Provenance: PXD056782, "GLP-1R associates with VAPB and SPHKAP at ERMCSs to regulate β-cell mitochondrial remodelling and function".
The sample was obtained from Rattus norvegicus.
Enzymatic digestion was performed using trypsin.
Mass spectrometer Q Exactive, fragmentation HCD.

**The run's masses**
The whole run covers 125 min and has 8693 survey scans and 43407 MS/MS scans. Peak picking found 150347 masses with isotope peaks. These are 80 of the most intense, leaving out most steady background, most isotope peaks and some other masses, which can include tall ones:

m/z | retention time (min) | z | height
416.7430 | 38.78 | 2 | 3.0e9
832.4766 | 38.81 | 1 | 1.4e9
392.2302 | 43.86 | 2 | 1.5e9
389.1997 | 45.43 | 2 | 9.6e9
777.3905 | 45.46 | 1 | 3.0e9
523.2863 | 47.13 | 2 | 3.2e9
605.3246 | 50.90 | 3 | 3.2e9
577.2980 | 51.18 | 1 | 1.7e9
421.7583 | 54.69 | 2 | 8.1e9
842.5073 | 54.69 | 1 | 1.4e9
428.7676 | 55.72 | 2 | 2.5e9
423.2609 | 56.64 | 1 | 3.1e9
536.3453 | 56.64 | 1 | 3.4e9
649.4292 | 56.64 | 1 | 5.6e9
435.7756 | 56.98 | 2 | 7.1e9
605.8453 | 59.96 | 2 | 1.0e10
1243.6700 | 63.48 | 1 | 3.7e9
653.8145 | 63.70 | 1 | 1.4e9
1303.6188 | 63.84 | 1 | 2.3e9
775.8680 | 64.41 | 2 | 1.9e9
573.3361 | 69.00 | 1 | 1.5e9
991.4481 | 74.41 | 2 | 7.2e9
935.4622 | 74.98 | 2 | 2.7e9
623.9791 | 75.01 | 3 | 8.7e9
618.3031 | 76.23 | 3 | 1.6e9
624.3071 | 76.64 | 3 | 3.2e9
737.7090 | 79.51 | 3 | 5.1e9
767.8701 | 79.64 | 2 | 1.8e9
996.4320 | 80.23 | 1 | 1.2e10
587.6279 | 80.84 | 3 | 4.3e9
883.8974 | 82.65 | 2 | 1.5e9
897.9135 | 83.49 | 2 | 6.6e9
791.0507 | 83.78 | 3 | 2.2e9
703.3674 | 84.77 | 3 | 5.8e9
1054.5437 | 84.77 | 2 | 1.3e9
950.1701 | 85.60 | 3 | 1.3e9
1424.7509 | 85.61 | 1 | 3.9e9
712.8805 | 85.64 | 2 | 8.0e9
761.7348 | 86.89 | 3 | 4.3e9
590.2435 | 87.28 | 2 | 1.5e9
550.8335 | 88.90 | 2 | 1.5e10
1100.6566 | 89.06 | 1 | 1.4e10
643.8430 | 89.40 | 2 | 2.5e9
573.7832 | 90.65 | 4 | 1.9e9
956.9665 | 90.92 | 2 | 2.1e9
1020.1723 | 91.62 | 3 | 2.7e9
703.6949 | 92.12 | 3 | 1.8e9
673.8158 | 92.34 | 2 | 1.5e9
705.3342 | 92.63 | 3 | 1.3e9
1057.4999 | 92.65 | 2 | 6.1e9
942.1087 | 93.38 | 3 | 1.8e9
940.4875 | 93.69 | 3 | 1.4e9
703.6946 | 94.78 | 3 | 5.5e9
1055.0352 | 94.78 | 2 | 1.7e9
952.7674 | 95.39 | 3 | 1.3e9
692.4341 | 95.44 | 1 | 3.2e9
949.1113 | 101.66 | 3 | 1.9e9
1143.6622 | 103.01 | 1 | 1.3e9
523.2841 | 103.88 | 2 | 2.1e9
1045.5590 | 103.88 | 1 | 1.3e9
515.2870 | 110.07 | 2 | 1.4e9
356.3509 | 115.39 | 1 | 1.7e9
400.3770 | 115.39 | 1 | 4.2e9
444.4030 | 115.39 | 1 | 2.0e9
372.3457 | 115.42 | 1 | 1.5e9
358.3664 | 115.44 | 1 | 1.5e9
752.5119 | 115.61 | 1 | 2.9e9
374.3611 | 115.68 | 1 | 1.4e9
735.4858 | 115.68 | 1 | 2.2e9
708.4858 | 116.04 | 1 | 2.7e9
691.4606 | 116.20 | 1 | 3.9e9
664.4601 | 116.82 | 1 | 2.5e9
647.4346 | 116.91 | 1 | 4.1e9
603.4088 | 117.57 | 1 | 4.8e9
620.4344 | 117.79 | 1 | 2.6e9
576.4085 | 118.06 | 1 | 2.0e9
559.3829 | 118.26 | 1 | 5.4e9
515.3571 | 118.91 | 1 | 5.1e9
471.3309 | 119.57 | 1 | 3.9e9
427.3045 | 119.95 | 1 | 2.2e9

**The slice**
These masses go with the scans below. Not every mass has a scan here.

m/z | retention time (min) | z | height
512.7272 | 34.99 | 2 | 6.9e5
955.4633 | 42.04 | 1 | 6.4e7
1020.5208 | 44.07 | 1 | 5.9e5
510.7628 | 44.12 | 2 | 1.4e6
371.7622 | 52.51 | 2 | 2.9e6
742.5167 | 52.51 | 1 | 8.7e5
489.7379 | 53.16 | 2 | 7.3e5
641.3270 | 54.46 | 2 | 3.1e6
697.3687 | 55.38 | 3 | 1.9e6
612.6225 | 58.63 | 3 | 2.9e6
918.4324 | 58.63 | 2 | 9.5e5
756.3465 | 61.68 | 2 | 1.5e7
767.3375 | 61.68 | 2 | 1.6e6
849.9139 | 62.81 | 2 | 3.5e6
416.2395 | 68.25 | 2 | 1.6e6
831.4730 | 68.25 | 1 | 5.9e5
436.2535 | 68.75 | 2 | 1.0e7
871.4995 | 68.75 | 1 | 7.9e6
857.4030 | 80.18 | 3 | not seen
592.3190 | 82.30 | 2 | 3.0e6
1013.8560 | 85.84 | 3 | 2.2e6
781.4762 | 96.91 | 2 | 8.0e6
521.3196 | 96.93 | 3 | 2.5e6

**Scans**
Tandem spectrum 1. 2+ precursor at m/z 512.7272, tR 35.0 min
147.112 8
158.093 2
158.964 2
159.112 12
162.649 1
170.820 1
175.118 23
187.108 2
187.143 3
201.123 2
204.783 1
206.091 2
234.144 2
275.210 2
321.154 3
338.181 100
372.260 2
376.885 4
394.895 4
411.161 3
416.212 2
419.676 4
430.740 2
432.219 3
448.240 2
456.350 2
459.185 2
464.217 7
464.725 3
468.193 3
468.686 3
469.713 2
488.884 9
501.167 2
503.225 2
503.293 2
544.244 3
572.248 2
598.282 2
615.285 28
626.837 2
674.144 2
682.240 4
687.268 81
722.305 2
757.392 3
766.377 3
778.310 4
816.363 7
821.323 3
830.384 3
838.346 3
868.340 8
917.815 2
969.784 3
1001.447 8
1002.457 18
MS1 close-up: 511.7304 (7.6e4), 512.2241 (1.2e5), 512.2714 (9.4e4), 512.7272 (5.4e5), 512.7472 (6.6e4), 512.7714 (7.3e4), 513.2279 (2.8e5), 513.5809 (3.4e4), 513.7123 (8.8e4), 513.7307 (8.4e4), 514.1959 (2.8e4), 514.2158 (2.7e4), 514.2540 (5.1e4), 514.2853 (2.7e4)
Peptide matches: {"SVPHEDYR with a sodium ion in place of a proton (+21.982 Da) (unlocalised)": "90%"}
Fragment assignments:
ion	m/z
y1-NH3	158.093
a2	159.112
y1	175.118
b2	187.108
y2-NH3	321.154
y2	338.181
y6-NH3++	411.161
y6++	419.676
int. PHE[+21.9819]D	501.167
a5	544.244
b5	572.248
b6	687.268
y6-NH3	821.323
y6	838.346

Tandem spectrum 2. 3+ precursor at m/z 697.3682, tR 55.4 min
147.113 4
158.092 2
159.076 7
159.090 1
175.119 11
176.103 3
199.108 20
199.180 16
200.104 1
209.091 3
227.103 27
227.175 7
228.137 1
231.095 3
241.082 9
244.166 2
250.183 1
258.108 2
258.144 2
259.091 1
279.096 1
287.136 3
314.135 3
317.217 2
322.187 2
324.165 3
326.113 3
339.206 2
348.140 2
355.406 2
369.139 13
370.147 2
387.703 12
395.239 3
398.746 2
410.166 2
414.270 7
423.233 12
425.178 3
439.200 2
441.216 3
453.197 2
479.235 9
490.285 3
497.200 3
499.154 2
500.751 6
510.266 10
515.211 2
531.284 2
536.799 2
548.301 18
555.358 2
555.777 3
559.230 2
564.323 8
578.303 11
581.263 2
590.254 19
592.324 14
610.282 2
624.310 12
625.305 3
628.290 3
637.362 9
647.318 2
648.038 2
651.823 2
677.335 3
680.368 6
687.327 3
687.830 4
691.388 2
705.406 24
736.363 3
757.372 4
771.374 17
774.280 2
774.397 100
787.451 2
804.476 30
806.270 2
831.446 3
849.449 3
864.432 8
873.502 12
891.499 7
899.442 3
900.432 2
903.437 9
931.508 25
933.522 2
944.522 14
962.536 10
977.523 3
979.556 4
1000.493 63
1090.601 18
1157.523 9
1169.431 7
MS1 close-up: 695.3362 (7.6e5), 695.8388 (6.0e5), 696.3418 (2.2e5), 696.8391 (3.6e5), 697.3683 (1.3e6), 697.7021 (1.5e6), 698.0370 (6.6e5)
Peptide matches: {"IINNHLVSAQPEPESNSLK": "99%"}
Fragment assignments:
ion	m/z
y1	147.113
int. SA	159.076
int. PE-CO	199.108
a2	199.180
int. AQ	200.104
int. PE-H2O	209.091
int. PE	227.103
b2	227.175
int. VSA	258.144
int. SAQ	287.136
int. PES	314.135
y7++	387.703
int. PEPE	453.197
int. INNH	479.235
y9++	500.751
int. PESNS	515.211
y5-NH3	531.284
b10-H2O++	536.799
y5	548.301
y10-H2O++	555.777
a5	564.323
b5	592.324
int. PESNSL	628.290
y6	677.335
b6	705.406
y7-NH3	757.372
y7	774.397
b7-NH3	787.451
b7	804.476
b8-H2O	873.502
b8	891.499
y8	903.437
b9-H2O	944.522
b9	962.536
y9	1000.493
b10	1090.601

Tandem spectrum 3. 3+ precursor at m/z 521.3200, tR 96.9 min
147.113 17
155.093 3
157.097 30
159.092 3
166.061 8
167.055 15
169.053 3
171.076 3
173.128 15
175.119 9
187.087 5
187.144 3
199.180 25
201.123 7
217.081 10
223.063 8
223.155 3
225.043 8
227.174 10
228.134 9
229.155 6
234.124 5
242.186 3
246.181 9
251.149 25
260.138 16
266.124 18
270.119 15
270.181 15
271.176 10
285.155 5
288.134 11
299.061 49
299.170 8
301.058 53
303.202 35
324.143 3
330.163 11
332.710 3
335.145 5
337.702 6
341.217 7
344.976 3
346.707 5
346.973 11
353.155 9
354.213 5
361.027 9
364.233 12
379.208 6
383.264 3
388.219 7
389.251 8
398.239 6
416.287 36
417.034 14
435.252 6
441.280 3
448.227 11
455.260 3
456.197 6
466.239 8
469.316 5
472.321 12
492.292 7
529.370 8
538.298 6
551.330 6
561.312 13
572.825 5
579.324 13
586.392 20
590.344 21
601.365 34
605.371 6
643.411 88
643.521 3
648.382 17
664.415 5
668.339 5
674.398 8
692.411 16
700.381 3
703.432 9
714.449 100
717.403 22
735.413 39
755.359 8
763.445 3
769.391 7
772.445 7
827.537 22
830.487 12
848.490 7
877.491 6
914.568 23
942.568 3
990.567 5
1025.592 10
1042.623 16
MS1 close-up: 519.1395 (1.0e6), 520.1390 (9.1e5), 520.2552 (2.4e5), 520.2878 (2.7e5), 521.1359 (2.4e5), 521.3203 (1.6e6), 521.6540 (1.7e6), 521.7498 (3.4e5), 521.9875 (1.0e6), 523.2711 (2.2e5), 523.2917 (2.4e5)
Peptide matches: {"[+43.0058]-LLIHQSLAGGIIGVK": "90%"}
Fragment assignments:
ion	m/z
y1	147.113
b1	157.097
int. SL-CO	173.128
int. LI-CO	199.180
int. SL	201.123
int. IH-CO	223.155
int. LI	227.174
int. GGI	228.134
y2-NH3	229.155
a2	242.186
y2	246.181
int. IH	251.149
int. HQ	266.124
b2	270.181
int. LAGG	299.170
y3	303.202
int. HQS-H2O	335.145
int. GGII	341.217
int. HQS	353.155
int. LIH	364.233
int. IHQ	379.208
b3	383.264
y4	416.287
int. IHQS	466.239
int. LIHQ	492.292
y5	529.370
y6	586.392
y12++	590.344
y7	643.411
b5	648.382
y14++	703.432
y8	714.449
b6-H2O	717.403
b6	735.413
y9	827.537
b7-H2O	830.487
b7	848.490
y10	914.568
y11-NH3	1025.592
y11	1042.623

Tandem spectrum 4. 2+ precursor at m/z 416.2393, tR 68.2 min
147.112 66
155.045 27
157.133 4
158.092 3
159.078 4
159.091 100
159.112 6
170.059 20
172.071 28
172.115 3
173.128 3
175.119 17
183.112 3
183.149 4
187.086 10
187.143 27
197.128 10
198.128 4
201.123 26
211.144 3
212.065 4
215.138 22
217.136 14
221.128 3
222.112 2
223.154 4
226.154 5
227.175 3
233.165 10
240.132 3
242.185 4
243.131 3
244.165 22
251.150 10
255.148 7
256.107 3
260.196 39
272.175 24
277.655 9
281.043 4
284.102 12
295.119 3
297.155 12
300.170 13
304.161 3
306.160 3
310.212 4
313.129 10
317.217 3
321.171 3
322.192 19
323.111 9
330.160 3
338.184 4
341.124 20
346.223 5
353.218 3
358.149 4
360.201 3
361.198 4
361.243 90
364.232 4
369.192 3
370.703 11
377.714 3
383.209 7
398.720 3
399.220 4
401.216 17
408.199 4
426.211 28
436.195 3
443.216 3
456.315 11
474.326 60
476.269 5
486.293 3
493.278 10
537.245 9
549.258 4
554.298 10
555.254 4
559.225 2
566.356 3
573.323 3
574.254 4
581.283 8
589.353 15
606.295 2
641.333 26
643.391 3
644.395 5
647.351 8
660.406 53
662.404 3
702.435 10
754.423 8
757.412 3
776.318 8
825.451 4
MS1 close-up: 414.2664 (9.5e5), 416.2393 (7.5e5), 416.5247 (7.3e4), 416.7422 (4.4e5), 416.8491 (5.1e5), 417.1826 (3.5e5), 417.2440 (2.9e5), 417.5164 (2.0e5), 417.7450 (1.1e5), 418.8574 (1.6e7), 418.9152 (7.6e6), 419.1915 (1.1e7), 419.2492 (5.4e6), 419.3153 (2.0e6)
Peptide matches: {"GNWITLK": "95%"}
Fragment assignments:
ion	m/z
y1	147.112
b2-NH3	155.045
imm(W)	159.091
b2	172.071
int. IT-CO	187.143
int. IT-H2O	197.128
int. IT	215.138
y2-H2O	242.185
y2	260.196
int. WI-CO	272.175
int. WI	300.170
y5-NH3++	322.192
b3-NH3	341.124
b3	358.149
y3	361.243
int. WIT-H2O	383.209
int. WIT	401.216
y4-H2O	456.315
y4	474.326
b5-NH3	555.254
y5	660.406

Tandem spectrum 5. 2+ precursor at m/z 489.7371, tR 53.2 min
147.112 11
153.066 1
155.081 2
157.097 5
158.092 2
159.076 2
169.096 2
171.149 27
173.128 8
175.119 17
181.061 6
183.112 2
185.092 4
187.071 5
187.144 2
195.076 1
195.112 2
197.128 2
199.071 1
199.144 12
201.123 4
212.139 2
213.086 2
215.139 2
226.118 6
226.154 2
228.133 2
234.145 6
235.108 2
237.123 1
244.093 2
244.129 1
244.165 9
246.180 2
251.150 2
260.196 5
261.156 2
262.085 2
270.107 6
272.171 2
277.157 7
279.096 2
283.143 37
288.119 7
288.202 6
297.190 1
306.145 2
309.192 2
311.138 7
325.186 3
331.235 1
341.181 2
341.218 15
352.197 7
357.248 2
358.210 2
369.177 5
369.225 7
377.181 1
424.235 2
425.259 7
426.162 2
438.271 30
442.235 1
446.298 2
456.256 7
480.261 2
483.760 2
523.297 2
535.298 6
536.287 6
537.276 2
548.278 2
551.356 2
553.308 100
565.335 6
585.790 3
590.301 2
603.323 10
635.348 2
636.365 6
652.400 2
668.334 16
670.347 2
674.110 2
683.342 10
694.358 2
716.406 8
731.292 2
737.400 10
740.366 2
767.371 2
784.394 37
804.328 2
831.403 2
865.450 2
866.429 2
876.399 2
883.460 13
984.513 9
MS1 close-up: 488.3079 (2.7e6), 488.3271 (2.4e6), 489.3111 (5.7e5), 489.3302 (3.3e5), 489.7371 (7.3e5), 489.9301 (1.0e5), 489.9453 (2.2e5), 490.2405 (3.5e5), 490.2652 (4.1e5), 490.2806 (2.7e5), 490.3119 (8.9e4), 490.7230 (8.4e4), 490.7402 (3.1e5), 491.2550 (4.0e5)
Peptide matches: {"FYDPSPPR": "99%"}
Fragment assignments:
ion	m/z
y1-NH3	158.092
y1	175.119
y2	272.171
y5++	277.157
a2	283.143
b2	311.138
y3-NH3	352.197
y3	369.225
b3	426.162
y4	456.256
y5-H2O	535.298
y5-NH3	536.287
y5	553.308
y6	668.334
y7	831.403

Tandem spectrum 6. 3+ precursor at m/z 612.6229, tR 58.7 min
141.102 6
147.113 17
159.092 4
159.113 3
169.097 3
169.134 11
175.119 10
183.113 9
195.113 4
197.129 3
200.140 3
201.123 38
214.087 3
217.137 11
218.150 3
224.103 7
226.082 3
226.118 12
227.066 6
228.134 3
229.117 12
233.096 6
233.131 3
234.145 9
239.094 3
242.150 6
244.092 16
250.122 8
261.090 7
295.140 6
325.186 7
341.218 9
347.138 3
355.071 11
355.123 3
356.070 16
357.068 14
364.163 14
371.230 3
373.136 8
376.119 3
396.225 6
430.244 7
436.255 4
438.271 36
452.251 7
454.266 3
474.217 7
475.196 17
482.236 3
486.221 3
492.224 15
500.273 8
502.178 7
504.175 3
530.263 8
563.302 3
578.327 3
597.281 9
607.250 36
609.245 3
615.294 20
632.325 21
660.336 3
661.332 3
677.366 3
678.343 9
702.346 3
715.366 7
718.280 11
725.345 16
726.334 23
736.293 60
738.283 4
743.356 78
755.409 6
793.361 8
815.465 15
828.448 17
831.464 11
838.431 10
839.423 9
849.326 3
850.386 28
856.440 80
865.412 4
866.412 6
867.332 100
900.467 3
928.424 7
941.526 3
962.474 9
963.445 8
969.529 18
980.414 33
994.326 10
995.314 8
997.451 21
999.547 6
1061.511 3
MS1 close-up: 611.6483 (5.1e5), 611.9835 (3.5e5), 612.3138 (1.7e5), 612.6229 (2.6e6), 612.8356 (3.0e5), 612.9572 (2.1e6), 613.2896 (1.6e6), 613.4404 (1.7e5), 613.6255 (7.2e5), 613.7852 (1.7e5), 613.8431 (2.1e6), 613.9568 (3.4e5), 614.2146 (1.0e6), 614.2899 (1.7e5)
Peptide matches: {"KLEEDQIIMEDQNCK": "99%"}
Fragment assignments:
ion	m/z
y1	147.113
y2-NH3	233.096
int. QI	242.150
int. DQ	244.092
y2	250.122
int. ME	261.090
y3-NH3	347.138
int. EDQ-H2O	355.123
y3	364.163
b3	371.230
int. EDQ	373.136
int. MED	376.119
y4-NH3	475.196
int. EDQI	486.221
y4	492.224
b4	500.273
int. EEDQ	502.178
int. MEDQ	504.175
y5	607.250
b5	615.294
a6	715.366
y6-H2O	718.280
b6-H2O	725.345
b6-NH3	726.334
y6	736.293
b6	743.356
a7	828.448
b7-H2O	838.431
y7-H2O	849.326
b7	856.440
y7	867.332
a8	941.526
b8	969.529
y8	980.414

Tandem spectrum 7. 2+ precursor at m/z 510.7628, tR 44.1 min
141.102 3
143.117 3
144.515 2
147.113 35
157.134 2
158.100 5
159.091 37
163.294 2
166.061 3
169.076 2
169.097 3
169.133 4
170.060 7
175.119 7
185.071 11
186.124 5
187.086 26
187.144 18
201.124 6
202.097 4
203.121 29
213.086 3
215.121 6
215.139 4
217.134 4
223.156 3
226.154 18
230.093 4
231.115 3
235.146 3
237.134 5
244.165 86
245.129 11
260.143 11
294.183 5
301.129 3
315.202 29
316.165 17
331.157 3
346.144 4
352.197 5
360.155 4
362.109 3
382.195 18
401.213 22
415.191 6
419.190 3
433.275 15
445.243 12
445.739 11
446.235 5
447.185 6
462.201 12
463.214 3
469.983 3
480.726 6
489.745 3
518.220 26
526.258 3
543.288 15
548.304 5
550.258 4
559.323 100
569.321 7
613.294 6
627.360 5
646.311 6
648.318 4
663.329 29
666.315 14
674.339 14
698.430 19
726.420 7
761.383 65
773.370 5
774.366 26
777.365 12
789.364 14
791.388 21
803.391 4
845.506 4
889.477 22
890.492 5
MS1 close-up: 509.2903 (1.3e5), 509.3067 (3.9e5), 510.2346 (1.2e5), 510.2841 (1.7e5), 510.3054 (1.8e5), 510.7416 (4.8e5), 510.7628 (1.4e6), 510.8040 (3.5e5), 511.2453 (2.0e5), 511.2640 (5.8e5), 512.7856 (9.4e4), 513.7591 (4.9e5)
Peptide matches: {"MKSDPFAPK": "99%"}
Fragment assignments:
ion	m/z
y1	147.113
y2-H2O	226.154
y2	244.165
b2	260.143
y3	315.202
int. PFA	316.165
int. DPF	360.155
y8++	445.243
int. SDPF	447.185
b4	462.201
y5	559.323
y7	761.383
b7	777.365
y8	889.477

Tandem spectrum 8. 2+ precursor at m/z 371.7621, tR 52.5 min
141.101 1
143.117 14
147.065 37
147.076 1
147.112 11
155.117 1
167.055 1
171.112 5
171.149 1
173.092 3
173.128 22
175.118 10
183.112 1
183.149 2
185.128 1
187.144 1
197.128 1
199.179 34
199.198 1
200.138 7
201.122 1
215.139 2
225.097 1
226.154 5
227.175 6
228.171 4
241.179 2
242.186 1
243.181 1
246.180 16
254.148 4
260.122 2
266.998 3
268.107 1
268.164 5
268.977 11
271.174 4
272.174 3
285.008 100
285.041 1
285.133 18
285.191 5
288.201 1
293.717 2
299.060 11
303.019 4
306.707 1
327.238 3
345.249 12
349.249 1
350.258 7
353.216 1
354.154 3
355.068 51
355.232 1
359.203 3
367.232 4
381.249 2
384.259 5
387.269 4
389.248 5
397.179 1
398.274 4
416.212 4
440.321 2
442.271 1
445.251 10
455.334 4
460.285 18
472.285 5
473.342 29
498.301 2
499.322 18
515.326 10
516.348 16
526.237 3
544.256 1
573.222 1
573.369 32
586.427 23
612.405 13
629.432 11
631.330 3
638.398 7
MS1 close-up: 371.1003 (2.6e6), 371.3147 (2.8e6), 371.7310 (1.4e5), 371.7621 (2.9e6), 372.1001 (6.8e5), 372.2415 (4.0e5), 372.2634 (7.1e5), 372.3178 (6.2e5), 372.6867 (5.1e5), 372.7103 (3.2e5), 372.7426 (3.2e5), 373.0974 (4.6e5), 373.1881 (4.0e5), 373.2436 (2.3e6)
Peptide matches: {"LGVKVVK": "90%"}
Fragment assignments:
ion	m/z
a2	143.117
y1	147.112
b2	171.112
y2-H2O	228.171
a3	242.186
y2	246.180
y6-NH3++	306.707
y3-H2O	327.238
y3	345.249
b4-NH3	381.249
b4	398.274
y4-H2O	455.334
y4	473.342
y6-NH3	612.405
y6	629.432

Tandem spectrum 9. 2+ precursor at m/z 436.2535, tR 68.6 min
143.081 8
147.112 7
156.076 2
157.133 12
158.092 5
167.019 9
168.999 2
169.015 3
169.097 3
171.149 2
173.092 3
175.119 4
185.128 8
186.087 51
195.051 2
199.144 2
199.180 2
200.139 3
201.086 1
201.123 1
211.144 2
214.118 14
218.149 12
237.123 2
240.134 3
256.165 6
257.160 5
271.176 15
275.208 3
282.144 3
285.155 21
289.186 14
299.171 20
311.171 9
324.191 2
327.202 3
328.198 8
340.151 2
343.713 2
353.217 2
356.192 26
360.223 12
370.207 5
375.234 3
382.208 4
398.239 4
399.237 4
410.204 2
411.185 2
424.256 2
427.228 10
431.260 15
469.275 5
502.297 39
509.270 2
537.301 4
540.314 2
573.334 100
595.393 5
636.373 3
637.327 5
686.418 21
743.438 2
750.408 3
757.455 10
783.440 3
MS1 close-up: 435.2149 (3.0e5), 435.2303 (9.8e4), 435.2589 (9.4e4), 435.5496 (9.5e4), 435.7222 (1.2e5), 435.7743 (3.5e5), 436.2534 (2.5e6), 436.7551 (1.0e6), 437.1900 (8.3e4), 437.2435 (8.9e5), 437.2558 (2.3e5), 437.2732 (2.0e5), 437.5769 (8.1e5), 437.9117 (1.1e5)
Peptide matches: {"[+43.0058]-AAIAAAAAAK": "85%"}
Fragment assignments:
ion	m/z
int. AA	143.081
y1	147.112
int. AI-CO	157.133
a2	158.092
int. AI	185.128
b2	186.087
y2-H2O	200.139
y2-NH3	201.123
int. AAA	214.118
y2	218.149
int. AIA	256.165
a3	271.176
int. AAAA	285.155
y3	289.186
b3	299.171
int. AIAA	327.202
y8++	343.713
y4	360.223
b4	370.207
y5	431.260
y6	502.297
y7	573.334
y8	686.418
y9	757.455

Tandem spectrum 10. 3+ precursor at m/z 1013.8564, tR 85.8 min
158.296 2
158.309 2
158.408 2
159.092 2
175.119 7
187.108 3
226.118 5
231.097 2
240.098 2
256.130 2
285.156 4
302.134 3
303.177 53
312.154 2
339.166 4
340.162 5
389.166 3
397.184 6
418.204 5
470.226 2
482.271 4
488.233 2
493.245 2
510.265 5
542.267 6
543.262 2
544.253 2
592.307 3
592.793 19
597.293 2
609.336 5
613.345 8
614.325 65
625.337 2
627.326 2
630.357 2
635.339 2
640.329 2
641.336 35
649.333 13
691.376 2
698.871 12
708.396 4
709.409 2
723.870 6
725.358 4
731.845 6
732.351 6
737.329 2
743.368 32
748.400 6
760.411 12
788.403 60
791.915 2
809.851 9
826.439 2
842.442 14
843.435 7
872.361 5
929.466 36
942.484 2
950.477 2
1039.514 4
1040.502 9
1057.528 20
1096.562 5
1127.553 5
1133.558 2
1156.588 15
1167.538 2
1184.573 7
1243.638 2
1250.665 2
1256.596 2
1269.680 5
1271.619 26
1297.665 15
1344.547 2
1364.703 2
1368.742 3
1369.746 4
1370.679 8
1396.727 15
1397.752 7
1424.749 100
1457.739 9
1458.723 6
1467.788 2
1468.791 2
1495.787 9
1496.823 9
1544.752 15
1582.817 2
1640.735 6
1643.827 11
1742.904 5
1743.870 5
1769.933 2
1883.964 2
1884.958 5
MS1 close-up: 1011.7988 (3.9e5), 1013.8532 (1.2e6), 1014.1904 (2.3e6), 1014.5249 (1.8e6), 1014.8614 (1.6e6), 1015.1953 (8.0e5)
Peptide matches: {"ARDQAVFPQNGLVVSSVDVQSVEPVDQR": "99%"}
Fragment assignments:
ion	m/z
y1	175.119
int. VS	187.108
int. PQ	226.118
int. NGL	285.156
int. SVD	302.134
y2	303.177
int. PVD	312.154
int. PQN	340.162
int. SSVD	389.166
int. PQNG	397.184
y3	418.204
int. PQNGL	510.265
b5	542.267
b11++	592.793
y5-NH3	597.293
int. PQNGLV	609.336
a6	613.345
y5	614.325
b12-H2O++	640.329
b6	641.336
b12++	649.333
b13++	698.871
y6-H2O	725.358
y6	743.368
b14++	748.400
a7	760.411
b7	788.403
b15++	791.915
b16-H2O++	826.439
y7	842.442
y8	929.466
b18++	942.484
y9-H2O	1039.514
y9-NH3	1040.502
y9	1057.528
b10	1127.553
y10	1156.588
b11-NH3	1167.538
b11	1184.573
y11	1271.619
b12	1297.665
a13	1368.742
a13 isotope	1369.746
y12	1370.679
b13	1396.727
y13	1457.739
b14	1495.787
y14	1544.752
b15	1582.817
y15	1643.827
y16	1742.904
b18	1883.964
b18 isotope	1884.958

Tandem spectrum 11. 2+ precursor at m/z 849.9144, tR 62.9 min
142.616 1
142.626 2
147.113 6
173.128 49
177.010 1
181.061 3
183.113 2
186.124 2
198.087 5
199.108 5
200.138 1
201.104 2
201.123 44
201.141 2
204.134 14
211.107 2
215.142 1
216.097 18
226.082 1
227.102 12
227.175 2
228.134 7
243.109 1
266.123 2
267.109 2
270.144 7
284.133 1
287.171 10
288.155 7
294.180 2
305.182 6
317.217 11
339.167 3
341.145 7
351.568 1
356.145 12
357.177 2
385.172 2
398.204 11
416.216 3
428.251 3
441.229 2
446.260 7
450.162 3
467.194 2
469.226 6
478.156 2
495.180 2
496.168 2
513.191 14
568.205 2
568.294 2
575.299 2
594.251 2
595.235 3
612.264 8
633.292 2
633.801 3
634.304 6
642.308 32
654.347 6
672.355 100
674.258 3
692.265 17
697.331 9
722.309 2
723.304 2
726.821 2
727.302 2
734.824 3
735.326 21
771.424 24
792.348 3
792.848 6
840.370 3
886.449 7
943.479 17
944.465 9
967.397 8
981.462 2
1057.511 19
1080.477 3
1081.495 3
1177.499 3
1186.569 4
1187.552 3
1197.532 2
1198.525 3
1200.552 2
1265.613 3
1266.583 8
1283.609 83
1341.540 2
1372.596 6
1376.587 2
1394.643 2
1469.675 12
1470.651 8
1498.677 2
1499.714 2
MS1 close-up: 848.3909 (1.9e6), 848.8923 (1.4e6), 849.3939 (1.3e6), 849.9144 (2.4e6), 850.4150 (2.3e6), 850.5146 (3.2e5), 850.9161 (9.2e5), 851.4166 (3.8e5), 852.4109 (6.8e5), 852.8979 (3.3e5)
Peptide matches: {"SLSQPENGDVPEELGK": "99%"}
Fragment assignments:
ion	m/z
y1	147.113
a2	173.128
b2-H2O	183.113
y2-H2O	186.124
int. SQ-H2O	198.087
int. PE-CO	199.108
b2	201.123
y2	204.134
int. SQ	216.097
int. PE	227.102
b3-H2O	270.144
b3	288.155
y3	317.217
int. PEN	341.145
int. PEE	356.145
b4-H2O	398.204
b4	416.216
y4-H2O	428.251
y4	446.260
int. PEEL	469.226
int. PENGD	513.191
y5	575.299
int. PENGDV	612.264
y12-NH3++	633.801
b6	642.308
y6-H2O	654.347
y6	672.355
y13-H2O++	697.331
y7	771.424
y8	886.449
y9	943.479
y10	1057.511
y12-NH3	1266.583
y12	1283.609
y13-NH3	1394.643

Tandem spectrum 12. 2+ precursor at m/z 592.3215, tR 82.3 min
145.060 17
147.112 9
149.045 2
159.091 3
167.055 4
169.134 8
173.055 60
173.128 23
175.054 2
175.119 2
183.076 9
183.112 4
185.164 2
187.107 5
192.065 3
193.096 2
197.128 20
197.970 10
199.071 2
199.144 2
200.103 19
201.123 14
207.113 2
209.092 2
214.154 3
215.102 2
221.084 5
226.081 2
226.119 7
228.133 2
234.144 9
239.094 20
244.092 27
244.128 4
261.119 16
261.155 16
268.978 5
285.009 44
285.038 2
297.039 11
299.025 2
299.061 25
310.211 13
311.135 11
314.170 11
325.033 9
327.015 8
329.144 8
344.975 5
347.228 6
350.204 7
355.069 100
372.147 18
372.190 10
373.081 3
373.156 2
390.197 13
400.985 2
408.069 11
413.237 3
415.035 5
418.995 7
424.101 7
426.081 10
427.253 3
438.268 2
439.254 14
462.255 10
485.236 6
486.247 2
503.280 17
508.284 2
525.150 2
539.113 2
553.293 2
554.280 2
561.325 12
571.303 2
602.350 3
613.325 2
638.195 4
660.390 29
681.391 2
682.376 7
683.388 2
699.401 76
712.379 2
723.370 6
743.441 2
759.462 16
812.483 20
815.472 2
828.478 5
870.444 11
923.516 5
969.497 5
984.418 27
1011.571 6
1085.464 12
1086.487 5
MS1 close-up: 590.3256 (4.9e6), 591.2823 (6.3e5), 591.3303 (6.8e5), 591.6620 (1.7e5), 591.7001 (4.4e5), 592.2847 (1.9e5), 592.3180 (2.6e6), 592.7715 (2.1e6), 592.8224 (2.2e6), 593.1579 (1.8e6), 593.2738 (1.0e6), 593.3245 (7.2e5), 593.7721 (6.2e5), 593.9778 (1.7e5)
Peptide matches: {"[+43.0058]-EAQLPVIENK": "90%"}
Fragment assignments:
ion	m/z
a1	145.060
y1	147.112
b1	173.055
b2-H2O	226.081
b2	244.092
y2-NH3	244.128
y2	261.155
int. LPV	310.211
y6++	350.204
b3	372.147
y3-H2O	372.190
y3	390.197
int. QLPV	438.268
int. PVIE	439.254
b4	485.236
y4	503.280
int. PVIEN	553.293
y5	602.350
y6-H2O	681.391
y6-NH3	682.376
y6	699.401
y7	812.483
y8-NH3	923.516
y9	1011.571

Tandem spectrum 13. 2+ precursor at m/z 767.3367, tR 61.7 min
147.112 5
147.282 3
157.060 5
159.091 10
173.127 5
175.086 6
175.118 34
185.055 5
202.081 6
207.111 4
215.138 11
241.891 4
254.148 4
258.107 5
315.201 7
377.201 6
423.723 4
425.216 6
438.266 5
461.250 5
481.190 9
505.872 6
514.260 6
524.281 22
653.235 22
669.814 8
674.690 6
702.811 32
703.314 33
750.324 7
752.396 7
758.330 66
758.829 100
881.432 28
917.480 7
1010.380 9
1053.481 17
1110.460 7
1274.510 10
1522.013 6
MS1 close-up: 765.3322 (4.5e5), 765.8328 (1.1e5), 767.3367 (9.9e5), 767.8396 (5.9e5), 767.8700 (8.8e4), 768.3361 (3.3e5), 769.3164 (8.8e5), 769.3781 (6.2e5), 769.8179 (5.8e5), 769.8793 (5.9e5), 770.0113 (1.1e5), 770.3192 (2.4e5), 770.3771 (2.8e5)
Peptide matches: {"EISEGDEVEVYSR with a sodium ion in place of a proton (+21.982 Da); the site is not settled": "90%"}
Fragment assignments:
ion	m/z
y1	175.118
y3	425.216
b4	481.190
y4	524.281
b6	653.235
y6	752.396
precursor-H2O++	758.330
precursor-NH3++	758.829
y7	881.432
b9	1010.380
y9	1053.481

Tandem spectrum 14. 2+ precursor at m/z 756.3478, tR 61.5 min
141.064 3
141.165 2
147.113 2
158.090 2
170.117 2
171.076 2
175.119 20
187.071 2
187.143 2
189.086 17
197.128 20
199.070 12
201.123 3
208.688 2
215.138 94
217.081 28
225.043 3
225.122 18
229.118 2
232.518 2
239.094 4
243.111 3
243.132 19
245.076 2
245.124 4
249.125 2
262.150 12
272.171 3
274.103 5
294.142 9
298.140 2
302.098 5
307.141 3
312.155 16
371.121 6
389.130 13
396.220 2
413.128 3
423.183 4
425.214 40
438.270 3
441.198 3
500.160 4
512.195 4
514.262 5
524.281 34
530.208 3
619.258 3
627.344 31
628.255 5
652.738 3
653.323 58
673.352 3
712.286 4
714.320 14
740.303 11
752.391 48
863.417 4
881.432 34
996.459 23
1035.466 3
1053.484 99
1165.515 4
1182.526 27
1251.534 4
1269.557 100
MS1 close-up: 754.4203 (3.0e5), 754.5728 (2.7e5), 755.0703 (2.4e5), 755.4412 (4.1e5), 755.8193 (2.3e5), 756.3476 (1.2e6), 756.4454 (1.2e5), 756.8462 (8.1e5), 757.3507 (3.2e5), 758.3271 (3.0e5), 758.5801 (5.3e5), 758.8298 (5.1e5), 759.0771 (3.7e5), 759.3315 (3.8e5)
Relative to scan 13, the neutral mass is about 21.98 Da lighter. The peaks in common include that scan's y1, y3, y4, y6, y7 and y9.
Peptide matches: {"EISEGDEVEVYSR": "99%"}
Fragment assignments:
ion	m/z
y1-NH3	158.090
y1	175.119
int. EG	187.071
int. SE-CO	189.086
int. SE-H2O	199.070
int. IS	201.123
a2	215.138
int. SE	217.081
b2-H2O	225.122
int. EV	229.118
b2	243.132
int. DE	245.076
y2-NH3	245.124
y2	262.150
int. SEG	274.103
int. EGD	302.098
b3-H2O	312.155
int. SEGD	389.130
y3	425.214
b4-H2O	441.198
y4	524.281
y5	653.323
y6	752.391
y7-H2O	863.417
y7	881.432
y8	996.459
y9-H2O	1035.466
y9	1053.484
y10	1182.526
y11-H2O	1251.534
y11	1269.557

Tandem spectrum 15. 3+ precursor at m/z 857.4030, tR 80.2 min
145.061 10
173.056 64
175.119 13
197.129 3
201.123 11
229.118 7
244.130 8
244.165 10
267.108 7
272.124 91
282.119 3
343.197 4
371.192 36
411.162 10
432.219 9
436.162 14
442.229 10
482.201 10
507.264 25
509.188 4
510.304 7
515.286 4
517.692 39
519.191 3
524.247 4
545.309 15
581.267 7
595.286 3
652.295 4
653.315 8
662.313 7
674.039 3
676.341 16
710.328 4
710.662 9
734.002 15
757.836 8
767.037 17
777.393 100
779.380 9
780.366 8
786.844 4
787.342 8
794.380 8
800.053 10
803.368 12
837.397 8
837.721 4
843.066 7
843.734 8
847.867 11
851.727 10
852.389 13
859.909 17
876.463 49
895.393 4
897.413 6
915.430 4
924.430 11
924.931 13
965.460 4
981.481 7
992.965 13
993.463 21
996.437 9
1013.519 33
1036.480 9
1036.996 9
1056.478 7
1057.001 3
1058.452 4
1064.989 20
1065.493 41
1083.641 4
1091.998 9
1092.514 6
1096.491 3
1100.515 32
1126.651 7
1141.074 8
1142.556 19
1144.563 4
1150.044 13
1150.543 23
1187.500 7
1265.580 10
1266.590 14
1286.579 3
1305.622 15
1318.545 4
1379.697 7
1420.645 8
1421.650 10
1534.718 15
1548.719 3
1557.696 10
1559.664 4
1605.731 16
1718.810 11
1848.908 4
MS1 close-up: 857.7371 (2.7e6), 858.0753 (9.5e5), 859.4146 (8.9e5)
Peptide matches: {"[+43.0058]-EVVAGSHELGQDYEHVTMLQER": "90%"}
Fragment assignments:
ion	m/z
a1	145.061
b1	173.056
y1	175.119
int. VT	201.123
a2	244.130
int. HE	267.108
b2	272.124
int. GSH	282.119
a3	343.197
b3	371.192
int. GSHE	411.162
y3	432.219
b4	442.229
y8++	507.264
y4	545.309
y10++	653.315
y5	676.341
y19+++	734.002
y6	777.393
y21+++	800.053
y13++	803.368
b15++	847.867
precursor-NH3+++	851.727
b8	852.389
y14++	859.909
y7	876.463
b16++	897.413
y15-H2O++	915.430
y15++	924.430
y15++ isotope	924.931
b9	965.460
y16++	992.965
y16++ isotope	993.463
y8	1013.519
y17++	1036.480
y18-NH3++	1056.478
y18++	1064.989
y18++ isotope	1065.493
y19-NH3++	1091.998
y19++	1100.515
y9	1142.556
y20++	1150.044
b11	1150.543
b12	1265.580
b12 isotope	1266.590
y10	1305.622
y11	1420.645
y11 isotope	1421.650
y12	1548.719
b14	1557.696
y13	1605.731
y14	1718.810

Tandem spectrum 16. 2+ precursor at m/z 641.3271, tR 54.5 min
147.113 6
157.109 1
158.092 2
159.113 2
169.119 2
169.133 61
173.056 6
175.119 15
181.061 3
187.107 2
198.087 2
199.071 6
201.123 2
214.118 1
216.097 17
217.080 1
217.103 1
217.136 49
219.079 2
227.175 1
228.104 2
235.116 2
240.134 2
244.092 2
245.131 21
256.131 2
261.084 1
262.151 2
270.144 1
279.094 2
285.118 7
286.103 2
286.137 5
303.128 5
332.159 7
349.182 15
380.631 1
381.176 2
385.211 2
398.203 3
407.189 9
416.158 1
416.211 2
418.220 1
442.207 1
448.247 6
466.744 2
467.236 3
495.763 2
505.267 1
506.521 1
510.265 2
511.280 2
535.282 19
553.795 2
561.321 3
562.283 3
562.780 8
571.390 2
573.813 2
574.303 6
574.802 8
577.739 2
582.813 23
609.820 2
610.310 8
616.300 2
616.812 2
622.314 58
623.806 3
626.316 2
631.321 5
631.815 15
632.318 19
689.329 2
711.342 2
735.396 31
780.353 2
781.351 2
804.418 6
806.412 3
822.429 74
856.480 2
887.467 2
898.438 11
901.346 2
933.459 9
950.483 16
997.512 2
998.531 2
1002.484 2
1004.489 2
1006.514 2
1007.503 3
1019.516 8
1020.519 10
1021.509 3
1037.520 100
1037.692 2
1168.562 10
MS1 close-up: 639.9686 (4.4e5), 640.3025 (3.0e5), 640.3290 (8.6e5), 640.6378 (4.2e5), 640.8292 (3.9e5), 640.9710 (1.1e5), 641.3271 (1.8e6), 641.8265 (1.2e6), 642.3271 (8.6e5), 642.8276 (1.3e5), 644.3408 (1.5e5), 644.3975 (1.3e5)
Peptide matches: {"LMSQSLSSVSSR": "99%"}
Fragment assignments:
ion	m/z
y1-H2O	157.109
y1-NH3	158.092
int. SV-CO	159.113
y1	175.119
int. SV	187.107
int. SQ-H2O	198.087
int. SL	201.123
int. SQ	216.097
int. SQ isotope	217.103
a2	217.136
int. MS	219.079
b2	245.131
y2	262.151
int. SQS-H2O	285.118
int. SQS	303.128
b3	332.159
y3	349.182
int. SQSL	416.211
b4-H2O	442.207
y4	448.247
y9-H2O++	466.744
y9-NH3++	467.236
y10-H2O++	510.265
y5	535.282
y6	622.314
precursor-H2O++	632.318
y7	735.396
y8-H2O	804.418
y8	822.429
b9	933.459
y9	950.483
b10-H2O	1002.484
y10-H2O	1019.516
y10-H2O isotope	1020.519
y10	1037.520
y11	1168.562

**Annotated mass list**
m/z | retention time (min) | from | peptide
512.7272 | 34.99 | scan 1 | SVPHEDYR plus a sodium ion in place of a proton (+21.982 Da), site not determined
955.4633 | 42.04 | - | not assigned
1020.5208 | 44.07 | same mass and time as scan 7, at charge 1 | MKSDPFAPK
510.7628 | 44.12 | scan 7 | MKSDPFAPK
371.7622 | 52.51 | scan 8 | LGVKVVK
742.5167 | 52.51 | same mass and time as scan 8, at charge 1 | LGVKVVK
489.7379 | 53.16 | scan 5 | FYDPSPPR
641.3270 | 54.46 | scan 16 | LMSQSLSSVSSR
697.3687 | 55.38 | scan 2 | IINNHLVSAQPEPESNSLK
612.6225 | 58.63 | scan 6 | KLEEDQIIMEDQNCK
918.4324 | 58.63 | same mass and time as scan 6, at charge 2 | KLEEDQIIMEDQNCK
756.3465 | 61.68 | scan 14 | EISEGDEVEVYSR
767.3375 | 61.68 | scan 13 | EISEGDEVEVYSR + a sodium ion in place of a proton (+21.982 Da) (site open)
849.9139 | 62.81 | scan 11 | SLSQPENGDVPEELGK
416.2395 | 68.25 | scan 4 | GNWITLK
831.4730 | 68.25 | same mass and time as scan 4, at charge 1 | GNWITLK
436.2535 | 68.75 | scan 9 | [+43.0058]-AAIAAAAAAK
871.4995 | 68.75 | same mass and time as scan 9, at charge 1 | [+43.0058]-AAIAAAAAAK
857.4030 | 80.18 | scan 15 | [+43.0058]-EVVAGSHELGQDYEHVTMLQER
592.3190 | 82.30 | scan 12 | [+43.0058]-EAQLPVIENK
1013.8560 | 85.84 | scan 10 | ARDQAVFPQNGLVVSSVDVQSVEPVDQR
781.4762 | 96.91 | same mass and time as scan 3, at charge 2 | [+43.0058]-LLIHQSLAGGIIGVK
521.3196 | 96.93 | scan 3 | [+43.0058]-LLIHQSLAGGIIGVK